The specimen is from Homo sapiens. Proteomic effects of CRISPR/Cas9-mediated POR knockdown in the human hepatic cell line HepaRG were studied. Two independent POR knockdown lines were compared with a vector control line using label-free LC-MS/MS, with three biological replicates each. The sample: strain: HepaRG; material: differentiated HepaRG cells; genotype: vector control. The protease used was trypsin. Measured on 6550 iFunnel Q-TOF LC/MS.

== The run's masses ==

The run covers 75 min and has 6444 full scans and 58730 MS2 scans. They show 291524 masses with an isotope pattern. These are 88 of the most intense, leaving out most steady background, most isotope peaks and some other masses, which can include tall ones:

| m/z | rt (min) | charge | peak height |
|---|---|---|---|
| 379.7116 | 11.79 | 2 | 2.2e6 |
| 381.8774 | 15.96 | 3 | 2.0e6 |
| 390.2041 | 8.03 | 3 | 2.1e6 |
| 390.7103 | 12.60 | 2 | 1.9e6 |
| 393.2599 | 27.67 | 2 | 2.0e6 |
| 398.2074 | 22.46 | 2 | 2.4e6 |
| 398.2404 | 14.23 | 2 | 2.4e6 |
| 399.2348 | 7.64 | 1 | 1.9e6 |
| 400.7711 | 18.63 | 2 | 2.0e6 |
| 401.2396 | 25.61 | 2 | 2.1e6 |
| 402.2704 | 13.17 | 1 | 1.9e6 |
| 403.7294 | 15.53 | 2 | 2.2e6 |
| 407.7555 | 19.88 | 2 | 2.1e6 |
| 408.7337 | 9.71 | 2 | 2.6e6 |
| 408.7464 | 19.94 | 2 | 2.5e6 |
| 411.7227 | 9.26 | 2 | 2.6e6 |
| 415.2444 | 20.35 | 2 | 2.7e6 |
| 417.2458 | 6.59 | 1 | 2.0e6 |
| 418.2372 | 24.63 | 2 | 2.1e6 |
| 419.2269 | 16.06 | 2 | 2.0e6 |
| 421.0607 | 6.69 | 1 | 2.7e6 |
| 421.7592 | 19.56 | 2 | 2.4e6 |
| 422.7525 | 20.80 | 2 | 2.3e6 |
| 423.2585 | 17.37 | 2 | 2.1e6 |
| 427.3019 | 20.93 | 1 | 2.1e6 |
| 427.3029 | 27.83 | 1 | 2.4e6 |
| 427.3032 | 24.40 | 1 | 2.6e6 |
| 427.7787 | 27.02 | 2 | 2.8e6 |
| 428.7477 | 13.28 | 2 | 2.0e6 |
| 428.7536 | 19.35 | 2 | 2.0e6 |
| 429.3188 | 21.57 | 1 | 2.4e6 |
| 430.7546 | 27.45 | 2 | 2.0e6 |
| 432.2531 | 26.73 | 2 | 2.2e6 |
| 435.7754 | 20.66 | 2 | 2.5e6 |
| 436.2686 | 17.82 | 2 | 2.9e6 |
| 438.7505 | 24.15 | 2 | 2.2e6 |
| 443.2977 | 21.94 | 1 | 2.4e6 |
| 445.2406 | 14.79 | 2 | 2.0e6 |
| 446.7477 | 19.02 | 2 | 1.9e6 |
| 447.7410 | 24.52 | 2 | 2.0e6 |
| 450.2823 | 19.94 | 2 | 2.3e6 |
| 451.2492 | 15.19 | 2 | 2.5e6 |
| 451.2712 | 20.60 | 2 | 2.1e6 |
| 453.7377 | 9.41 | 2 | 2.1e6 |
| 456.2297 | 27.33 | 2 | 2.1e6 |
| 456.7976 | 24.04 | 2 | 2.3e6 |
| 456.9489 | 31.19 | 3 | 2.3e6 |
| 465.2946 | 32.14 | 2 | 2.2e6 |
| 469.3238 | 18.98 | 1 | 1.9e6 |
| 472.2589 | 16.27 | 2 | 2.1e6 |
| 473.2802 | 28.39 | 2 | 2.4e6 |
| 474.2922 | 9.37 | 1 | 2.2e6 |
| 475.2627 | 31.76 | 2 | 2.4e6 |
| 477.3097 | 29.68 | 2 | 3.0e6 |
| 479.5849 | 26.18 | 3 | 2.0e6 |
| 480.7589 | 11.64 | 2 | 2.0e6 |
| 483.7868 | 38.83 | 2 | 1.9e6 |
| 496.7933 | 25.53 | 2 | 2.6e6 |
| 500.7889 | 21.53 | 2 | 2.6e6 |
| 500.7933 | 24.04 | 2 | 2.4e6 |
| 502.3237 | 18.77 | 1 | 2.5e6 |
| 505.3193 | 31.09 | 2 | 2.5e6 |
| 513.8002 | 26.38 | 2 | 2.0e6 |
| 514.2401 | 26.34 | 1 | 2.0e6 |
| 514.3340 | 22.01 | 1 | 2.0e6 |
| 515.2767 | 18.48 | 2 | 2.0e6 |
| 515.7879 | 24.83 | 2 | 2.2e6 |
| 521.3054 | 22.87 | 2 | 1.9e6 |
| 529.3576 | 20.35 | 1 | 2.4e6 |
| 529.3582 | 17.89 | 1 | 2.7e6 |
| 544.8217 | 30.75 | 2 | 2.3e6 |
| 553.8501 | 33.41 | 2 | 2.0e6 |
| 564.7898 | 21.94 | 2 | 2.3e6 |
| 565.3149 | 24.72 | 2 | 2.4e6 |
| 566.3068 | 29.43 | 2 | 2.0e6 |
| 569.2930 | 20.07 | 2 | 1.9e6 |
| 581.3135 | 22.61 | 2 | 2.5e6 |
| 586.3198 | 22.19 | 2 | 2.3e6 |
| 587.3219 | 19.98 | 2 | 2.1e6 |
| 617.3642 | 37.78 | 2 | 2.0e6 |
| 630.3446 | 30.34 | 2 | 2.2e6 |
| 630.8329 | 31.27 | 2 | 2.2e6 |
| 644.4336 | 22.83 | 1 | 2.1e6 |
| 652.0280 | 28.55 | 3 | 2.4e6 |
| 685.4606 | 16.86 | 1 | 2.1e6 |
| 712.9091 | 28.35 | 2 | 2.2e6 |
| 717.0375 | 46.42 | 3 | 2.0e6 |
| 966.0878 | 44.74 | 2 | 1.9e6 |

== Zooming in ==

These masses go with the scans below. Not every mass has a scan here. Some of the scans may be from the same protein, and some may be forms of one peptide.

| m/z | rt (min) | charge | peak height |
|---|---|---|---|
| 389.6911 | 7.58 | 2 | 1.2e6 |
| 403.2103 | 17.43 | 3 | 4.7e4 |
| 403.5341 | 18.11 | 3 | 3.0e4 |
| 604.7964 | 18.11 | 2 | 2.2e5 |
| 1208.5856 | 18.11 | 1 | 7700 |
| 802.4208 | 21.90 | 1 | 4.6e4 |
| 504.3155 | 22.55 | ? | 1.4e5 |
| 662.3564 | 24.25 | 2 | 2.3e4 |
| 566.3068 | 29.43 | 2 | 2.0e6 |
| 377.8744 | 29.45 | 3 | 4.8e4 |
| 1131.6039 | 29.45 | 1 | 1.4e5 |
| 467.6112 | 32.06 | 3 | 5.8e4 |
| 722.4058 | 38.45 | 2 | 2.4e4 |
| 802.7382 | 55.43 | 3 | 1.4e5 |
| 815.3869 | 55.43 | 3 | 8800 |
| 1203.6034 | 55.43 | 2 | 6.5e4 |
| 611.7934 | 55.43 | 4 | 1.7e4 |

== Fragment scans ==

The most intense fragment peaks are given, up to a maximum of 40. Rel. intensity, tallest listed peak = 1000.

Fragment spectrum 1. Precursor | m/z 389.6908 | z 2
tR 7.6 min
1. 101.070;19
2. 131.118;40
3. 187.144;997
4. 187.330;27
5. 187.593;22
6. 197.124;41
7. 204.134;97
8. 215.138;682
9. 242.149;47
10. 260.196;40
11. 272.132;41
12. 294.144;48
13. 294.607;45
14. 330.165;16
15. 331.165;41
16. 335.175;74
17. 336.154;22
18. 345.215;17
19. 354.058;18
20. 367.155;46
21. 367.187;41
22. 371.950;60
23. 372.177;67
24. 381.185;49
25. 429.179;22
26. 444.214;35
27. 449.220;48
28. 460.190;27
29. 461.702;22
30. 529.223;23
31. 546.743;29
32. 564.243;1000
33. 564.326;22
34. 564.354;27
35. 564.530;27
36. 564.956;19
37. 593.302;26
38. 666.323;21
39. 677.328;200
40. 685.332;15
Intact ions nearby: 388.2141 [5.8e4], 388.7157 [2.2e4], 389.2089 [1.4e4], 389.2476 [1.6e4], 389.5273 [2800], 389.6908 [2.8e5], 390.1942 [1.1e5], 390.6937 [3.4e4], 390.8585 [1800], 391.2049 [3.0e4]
Peaks accounted for: 204.134 is y2 +GK, 335.175 is y3 +M, 449.220 is y4 +N, 564.243 is y5 +D, 677.328 is y6 +I, 215.138 is b2 +TI, 330.165 is b3 +D, 444.214 is b4 +N, 187.144 is a2
Candidate: TIDNMGK
Estimated confidence: 99%
Source protein: Amine oxidase [flavin-containing] A (MAOA, P21397)

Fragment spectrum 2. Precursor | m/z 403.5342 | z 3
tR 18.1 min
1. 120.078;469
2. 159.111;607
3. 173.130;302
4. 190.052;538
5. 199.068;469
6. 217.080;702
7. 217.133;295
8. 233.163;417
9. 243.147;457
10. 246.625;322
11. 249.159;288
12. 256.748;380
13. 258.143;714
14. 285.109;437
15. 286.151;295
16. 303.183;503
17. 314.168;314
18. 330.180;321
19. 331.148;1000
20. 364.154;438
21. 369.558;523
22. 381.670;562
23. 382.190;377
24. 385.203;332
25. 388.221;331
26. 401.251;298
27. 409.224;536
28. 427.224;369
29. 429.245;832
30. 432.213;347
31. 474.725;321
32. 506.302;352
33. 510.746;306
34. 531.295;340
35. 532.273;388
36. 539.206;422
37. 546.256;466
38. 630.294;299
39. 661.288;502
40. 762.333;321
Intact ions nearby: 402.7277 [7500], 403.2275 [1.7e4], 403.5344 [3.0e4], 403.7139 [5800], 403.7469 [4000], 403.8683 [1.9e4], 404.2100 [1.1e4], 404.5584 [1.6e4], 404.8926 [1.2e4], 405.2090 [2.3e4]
Peaks accounted for: 432.213 is y3 +QER, 546.256 is y5 +GG, 661.288 is y6 +N(+0.98), 331.148 is y6^2+, 762.333 is y7 +T, 381.670 is y7^2+, 474.725 is y9^2+ +SV, 286.151 is y2-18, 243.147 is b2-18, 330.180 is b3-18, 429.245 is b4-18, 233.163 is a2, 120.078 is Imm-F
Candidate: IFSVTN(+0.98)GGQER
Estimated confidence: 99%
Source protein: Amine oxidase [flavin-containing] A (MAOA, P21397)

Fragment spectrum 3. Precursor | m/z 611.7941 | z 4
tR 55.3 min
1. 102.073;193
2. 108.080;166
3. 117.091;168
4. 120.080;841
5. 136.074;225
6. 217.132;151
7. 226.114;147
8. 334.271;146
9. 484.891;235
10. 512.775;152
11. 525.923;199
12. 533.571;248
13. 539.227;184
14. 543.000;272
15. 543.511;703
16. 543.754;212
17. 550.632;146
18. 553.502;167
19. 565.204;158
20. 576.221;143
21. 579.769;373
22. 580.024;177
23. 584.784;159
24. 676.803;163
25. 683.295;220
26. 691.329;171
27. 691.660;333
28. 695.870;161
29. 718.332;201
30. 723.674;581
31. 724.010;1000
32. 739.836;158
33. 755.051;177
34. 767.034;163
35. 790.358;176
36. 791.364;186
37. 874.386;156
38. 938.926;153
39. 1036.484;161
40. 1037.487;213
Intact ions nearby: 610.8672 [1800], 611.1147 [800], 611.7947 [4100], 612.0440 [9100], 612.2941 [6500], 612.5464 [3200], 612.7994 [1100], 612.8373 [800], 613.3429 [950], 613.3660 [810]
Peaks accounted for: none made
Candidate: unassigned

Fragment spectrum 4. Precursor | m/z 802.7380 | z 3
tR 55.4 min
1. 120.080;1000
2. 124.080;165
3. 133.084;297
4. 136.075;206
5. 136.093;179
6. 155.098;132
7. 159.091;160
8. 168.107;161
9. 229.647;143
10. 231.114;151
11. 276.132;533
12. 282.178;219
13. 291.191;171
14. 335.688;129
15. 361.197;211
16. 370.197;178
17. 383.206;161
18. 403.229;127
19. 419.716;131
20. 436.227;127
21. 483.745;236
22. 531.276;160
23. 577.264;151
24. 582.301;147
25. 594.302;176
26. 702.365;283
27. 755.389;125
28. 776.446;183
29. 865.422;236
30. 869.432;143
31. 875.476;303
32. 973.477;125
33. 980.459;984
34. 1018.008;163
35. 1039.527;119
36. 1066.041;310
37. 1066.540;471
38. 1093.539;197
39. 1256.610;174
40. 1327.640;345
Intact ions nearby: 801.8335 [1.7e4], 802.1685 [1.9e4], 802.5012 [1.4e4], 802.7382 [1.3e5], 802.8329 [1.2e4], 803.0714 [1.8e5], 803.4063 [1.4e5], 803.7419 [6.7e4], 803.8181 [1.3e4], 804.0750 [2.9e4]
Peaks accounted for: 361.197 is y2 +WR, 702.365 is y5 +NNL, 865.422 is y6 +Y, 980.459 is y7 +D, 1093.539 is y8 +L, 1256.610 is y9 +Y, 1327.640 is y10 +A, 1066.041 is y17^2+, 276.132 is b3 +GAF, 755.389 is b7, 869.432 is b8 +N, 383.206 is internal PVW, 594.302 is internal PPVWN, 120.080 is Imm-F, 136.075 is Imm-Y, 159.091 is Imm-W, 1066.540 is y17^2+ M+1
Candidate: GAFPPVWNPIAYLDYNNLWR
Estimated confidence: 99%
Source protein: Amine oxidase [flavin-containing] A (MAOA, P21397)

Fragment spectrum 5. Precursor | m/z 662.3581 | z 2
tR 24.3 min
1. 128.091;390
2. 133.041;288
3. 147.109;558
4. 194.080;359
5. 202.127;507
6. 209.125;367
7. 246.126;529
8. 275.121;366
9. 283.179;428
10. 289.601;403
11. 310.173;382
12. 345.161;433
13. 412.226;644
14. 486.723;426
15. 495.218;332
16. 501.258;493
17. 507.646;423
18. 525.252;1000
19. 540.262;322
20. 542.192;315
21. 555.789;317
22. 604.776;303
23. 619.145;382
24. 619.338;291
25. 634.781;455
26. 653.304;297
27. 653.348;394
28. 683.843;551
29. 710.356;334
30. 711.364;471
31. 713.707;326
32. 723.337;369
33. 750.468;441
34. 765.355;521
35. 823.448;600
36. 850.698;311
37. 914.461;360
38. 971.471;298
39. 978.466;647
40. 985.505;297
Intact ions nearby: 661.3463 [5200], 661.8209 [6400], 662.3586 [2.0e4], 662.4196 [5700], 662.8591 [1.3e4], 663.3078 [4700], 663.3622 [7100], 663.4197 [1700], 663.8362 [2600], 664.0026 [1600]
Peaks accounted for: 147.109 is y1 +K, 310.173 is y2 +Y, 540.262 is y4 +ET, 653.348 is y5 +I, 710.356 is y6 +G, 823.448 is y7 +L, 412.226 is y7^2+, 501.258 is b4
Candidate: LSK(+43.01)ELGIETYK
Estimated confidence: 35%
Runners-up: (+43.01)-LSKELGIETYK, 5%; something else, 60%
Same sequence; the site is what is uncertain.
Source protein: Amine oxidase [flavin-containing] A (MAOA, P21397), if the peptide is right

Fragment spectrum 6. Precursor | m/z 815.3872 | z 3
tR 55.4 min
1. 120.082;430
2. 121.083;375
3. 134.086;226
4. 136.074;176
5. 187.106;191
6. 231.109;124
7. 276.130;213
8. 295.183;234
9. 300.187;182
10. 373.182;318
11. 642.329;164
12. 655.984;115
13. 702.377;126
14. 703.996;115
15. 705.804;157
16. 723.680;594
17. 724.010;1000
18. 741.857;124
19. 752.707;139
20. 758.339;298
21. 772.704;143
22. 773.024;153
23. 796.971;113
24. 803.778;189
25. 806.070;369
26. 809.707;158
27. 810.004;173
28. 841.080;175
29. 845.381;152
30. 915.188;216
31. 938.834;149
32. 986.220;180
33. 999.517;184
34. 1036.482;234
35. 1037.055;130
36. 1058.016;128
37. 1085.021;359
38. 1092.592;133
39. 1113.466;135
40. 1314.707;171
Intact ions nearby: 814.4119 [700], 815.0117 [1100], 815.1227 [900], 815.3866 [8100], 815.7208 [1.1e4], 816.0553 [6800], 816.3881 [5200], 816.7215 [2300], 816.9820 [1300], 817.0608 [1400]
Peaks accounted for: none made
Candidate: none found

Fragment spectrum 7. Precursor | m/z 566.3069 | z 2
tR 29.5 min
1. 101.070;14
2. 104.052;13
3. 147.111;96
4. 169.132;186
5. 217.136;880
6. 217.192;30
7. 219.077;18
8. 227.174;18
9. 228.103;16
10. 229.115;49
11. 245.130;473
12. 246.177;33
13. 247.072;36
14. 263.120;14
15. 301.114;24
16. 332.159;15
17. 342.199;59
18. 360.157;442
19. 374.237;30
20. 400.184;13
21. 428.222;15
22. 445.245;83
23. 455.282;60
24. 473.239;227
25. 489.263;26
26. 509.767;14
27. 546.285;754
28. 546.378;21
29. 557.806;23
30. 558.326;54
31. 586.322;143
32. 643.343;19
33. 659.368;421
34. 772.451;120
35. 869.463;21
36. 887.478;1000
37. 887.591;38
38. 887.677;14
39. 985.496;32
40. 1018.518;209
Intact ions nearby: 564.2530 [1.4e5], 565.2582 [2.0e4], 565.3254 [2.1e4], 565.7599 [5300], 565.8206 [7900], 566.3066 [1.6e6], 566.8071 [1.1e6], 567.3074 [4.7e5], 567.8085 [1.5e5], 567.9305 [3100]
Peaks accounted for: 147.111 is y1 +K, 246.177 is y2 +V, 374.237 is y3 +Q, 489.263 is y4 +D, 546.285 is y5 +G, 659.368 is y6 +L, 772.451 is y7 +L, 887.478 is y8 +D, 1018.518 is y9 +M, 509.767 is y9^2+, 245.130 is b2 +IM, 360.157 is b3 +D, 473.239 is b4 +L, 586.322 is b5 +L, 643.343 is b6 +G, 985.496 is b9 +DQV, 869.463 is y8-18, 217.136 is a2, 332.159 is a3, 445.245 is a4, 558.326 is a5, 219.077 is internal MD-28, 227.174 is internal LL, 229.115 is internal DL, 247.072 is internal MD, 301.114 is internal GDQ, 342.199 is internal DLL, 101.070 is Imm-Q, 104.052 is Imm-M
Candidate: IMDLLGDQVK
Estimated confidence: 99%
Source protein: Amine oxidase [flavin-containing] A (MAOA, P21397)

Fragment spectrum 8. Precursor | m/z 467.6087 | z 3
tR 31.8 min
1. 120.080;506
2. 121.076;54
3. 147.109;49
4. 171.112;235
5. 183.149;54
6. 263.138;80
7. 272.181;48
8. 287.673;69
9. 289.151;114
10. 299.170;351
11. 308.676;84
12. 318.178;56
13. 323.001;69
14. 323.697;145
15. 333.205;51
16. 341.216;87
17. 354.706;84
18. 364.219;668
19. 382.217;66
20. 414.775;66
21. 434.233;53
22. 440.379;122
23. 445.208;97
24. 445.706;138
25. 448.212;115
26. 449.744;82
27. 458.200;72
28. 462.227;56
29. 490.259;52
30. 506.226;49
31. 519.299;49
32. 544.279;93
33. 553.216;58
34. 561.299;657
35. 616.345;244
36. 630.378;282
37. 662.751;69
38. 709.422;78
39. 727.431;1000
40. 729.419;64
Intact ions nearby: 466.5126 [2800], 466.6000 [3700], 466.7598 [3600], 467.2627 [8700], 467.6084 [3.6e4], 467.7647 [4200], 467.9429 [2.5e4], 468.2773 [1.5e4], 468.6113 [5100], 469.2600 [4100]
Peaks accounted for: 147.109 is y1 +K, 630.378 is y6, 727.431 is y7 +P, 364.219 is y7^2+, 263.138 is b2 +YV, 490.259 is b4 +IN, 561.299 is b5 +A, 709.422 is y7-18, 544.279 is b5-17, 299.170 is internal INA
Candidate: YVINAIPPTLTAK
Estimated confidence: 90%
Source protein: Amine oxidase [flavin-containing] A (MAOA, P21397)

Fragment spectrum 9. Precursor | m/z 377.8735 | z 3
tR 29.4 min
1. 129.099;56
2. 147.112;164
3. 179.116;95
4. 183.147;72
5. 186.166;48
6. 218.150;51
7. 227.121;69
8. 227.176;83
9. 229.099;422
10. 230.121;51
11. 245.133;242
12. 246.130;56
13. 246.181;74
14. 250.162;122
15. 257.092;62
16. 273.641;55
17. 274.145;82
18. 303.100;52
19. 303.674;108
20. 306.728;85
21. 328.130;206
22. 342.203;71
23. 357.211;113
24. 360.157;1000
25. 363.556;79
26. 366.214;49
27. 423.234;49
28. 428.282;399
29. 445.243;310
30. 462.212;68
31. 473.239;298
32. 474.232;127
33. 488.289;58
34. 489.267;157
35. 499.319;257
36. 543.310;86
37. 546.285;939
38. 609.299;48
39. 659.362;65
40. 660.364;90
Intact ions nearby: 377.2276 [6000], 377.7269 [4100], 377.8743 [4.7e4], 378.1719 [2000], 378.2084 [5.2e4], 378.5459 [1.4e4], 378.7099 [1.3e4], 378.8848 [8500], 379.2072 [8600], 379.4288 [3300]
The same neutral mass as scan 7, in a different charge state and at about the same time. Shared peaks include that scan's b2, b3, b4, y1, y2, y4, y5 and y6.
Peaks accounted for: 147.112 is y1 +K, 246.181 is y2 +V, 489.267 is y4 +DQ, 546.285 is y5 +G, 659.362 is y6 +L, 245.133 is b2 +IM, 360.157 is b3 +D, 473.239 is b4 +L, 357.211 is y3-17, 227.121 is b2-18, 445.243 is a4, 227.176 is internal LL, 342.203 is internal DLL
Candidate: IMDLLGDQVK
Estimated confidence: 99%
Source protein: Amine oxidase [flavin-containing] A (MAOA, P21397)

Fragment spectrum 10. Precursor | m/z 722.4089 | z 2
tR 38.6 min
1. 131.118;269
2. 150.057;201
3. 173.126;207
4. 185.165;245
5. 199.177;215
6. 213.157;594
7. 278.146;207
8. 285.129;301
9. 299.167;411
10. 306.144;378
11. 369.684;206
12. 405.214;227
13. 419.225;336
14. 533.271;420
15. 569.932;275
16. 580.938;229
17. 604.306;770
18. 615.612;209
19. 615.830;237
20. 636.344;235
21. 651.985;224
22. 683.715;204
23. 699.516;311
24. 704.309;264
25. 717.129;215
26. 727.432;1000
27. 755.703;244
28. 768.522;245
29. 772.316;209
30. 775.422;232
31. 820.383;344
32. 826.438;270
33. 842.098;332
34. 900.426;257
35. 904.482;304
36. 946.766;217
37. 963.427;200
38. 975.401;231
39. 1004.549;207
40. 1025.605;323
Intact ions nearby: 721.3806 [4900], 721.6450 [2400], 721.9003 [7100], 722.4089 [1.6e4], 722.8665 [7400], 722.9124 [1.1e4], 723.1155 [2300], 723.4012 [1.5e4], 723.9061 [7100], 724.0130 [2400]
Peaks accounted for: 727.432 is y7, 1025.605 is y10 +NAI, 306.144 is b2 +(+43.01)-YV, 419.225 is b3 +I, 533.271 is b4 +N, 604.306 is b5 +A, 278.146 is a2
Candidate: (+43.01)-YVINAIPPTLTAK
Estimated confidence: 40%
Runners-up: something else, 60%
Source protein: Amine oxidase [flavin-containing] A (MAOA, P21397), if the peptide is right

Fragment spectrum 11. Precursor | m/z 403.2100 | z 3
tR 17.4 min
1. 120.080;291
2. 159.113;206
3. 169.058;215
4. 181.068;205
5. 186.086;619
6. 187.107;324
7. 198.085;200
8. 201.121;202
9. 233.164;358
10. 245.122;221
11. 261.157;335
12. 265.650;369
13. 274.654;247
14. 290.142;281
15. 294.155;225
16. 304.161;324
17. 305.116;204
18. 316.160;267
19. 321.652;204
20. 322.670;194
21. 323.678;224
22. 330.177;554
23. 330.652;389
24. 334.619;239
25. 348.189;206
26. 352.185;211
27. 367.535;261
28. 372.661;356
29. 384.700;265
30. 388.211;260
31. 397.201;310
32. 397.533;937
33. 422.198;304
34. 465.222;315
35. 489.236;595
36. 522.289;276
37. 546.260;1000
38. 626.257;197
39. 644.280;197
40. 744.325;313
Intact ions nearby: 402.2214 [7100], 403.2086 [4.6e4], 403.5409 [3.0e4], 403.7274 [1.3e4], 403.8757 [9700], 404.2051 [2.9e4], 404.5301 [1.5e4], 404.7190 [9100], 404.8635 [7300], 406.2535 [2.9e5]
Peaks accounted for: 304.161 is y2 +ER, 489.236 is y4 +GQ, 245.122 is y4^2+, 546.260 is y5 +G, 330.652 is y6^2+ +N, 261.157 is b2 +IF, 348.189 is b3 +S, 321.652 is y6-18^2+, 744.325 is y7-17, 372.661 is y7-17^2+, 422.198 is y8-17^2+, 465.222 is y9-18^2+, 330.177 is b3-18, 233.164 is a2, 397.201 is parent-18^3+, 397.533 is parent-17^3+, 159.113 is internal SV-28, 186.086 is internal GQ, 187.107 is internal SV, 201.121 is internal VT, 120.080 is Imm-F
Candidate: IFSVTNGGQER
Estimated confidence: 90%
Source protein: Amine oxidase [flavin-containing] A (MAOA, P21397)

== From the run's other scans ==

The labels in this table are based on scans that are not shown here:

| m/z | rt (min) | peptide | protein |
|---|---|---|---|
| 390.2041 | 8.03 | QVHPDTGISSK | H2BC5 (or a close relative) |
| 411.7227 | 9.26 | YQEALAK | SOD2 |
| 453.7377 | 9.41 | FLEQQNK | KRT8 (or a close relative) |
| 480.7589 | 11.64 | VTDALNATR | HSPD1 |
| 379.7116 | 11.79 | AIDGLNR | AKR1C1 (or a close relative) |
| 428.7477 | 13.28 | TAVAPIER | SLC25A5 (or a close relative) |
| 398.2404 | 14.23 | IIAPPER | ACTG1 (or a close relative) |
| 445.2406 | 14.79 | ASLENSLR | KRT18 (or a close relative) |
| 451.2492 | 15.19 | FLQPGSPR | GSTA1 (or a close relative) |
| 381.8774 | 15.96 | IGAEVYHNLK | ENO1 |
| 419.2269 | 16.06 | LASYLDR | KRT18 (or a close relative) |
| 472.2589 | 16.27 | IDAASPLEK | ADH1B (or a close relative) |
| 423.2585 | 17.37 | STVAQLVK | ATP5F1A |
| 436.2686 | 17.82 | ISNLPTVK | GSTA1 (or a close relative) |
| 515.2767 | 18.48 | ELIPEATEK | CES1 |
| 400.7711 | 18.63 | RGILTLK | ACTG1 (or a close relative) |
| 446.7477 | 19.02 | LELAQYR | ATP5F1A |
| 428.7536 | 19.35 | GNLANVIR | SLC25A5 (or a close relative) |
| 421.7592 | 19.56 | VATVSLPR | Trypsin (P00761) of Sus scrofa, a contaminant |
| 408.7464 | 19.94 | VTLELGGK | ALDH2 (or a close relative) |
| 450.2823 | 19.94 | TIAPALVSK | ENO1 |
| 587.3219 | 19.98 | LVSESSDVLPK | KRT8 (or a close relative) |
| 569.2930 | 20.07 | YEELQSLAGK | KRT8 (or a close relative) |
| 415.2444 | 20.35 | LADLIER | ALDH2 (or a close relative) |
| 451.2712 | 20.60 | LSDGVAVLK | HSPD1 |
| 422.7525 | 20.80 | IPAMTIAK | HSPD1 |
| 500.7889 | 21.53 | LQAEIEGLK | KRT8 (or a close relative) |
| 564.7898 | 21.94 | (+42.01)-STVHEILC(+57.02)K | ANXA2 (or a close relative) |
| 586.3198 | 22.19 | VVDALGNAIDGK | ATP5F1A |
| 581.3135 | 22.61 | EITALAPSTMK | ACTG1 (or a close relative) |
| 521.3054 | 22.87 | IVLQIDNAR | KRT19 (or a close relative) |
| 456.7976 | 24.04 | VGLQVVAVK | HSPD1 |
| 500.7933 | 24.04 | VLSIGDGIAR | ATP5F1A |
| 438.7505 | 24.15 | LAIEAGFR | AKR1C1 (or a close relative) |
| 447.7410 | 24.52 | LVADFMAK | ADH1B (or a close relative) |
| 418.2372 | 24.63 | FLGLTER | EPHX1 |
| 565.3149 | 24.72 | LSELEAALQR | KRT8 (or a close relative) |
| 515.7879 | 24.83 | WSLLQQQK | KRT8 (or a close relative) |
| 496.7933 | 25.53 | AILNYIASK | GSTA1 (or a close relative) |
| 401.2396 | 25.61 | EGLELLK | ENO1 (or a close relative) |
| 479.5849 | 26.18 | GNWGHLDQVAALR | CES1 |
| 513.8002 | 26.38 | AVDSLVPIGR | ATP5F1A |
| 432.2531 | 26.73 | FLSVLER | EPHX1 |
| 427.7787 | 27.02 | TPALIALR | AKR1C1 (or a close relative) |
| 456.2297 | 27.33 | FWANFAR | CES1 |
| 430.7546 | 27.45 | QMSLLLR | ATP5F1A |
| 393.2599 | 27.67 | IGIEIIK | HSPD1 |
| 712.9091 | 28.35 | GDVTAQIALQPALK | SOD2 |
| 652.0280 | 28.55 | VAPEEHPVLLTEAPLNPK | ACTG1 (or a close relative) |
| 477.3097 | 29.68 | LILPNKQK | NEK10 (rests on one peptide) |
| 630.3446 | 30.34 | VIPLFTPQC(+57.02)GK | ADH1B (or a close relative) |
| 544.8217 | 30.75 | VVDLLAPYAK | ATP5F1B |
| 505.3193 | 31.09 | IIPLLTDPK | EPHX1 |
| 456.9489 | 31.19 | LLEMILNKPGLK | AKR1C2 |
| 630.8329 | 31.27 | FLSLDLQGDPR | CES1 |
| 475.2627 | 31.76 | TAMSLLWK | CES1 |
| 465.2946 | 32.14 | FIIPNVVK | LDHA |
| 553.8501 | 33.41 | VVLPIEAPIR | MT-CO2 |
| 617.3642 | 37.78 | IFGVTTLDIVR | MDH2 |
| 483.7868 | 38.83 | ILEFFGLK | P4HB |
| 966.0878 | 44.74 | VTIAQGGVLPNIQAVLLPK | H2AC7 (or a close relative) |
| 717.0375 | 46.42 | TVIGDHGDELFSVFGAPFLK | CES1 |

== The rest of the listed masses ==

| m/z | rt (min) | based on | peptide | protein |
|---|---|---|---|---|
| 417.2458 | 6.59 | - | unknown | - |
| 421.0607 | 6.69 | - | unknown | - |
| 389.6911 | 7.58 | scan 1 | TIDNMGK | MAOA |
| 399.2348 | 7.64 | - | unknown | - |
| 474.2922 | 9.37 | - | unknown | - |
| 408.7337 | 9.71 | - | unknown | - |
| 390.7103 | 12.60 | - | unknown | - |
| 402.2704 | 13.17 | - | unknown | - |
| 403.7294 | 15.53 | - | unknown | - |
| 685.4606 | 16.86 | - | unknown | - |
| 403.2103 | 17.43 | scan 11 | IFSVTNGGQER | MAOA |
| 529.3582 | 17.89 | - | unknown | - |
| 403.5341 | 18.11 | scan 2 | IFSVTN(+0.98)GGQER | MAOA |
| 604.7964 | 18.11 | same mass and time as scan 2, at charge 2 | IFSVTN(+0.98)GGQER | MAOA |
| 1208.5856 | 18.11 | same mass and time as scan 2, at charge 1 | IFSVTN(+0.98)GGQER | MAOA |
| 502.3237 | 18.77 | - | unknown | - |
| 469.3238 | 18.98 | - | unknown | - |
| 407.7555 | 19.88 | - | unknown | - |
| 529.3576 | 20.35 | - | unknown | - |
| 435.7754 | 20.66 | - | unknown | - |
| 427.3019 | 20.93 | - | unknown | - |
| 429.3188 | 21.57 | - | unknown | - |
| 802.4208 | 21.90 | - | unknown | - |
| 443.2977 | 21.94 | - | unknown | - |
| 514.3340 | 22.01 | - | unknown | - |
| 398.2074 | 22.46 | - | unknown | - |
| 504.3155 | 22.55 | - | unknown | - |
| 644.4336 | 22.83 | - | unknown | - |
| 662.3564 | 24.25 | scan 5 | LSK(+43.01)ELGIETYK (only a guess) | MAOA, if the peptide is right |
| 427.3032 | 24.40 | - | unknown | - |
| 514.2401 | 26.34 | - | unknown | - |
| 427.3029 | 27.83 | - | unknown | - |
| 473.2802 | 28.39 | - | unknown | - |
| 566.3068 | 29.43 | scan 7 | IMDLLGDQVK | MAOA |
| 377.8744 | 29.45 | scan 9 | IMDLLGDQVK | MAOA |
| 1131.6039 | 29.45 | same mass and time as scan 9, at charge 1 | IMDLLGDQVK | MAOA |
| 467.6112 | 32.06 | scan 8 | YVINAIPPTLTAK | MAOA |
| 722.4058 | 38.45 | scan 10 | (+43.01)-YVINAIPPTLTAK (only a guess) | MAOA, if the peptide is right |
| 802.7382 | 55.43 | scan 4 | GAFPPVWNPIAYLDYNNLWR | MAOA |
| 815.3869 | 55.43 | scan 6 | unknown | - |
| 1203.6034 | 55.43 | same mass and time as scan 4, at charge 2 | GAFPPVWNPIAYLDYNNLWR | MAOA |
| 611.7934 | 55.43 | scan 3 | unknown | - |

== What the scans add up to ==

- Scans 1, 2, 4, 7, 8, 9 and 11: 5 peptides of Amine oxidase [flavin-containing] A (MAOA, P21397). These scans cover residues 110-136, 207-217, 230-239 and 268-280 of its 527 residues. Scans 5 and 10 may belong here too.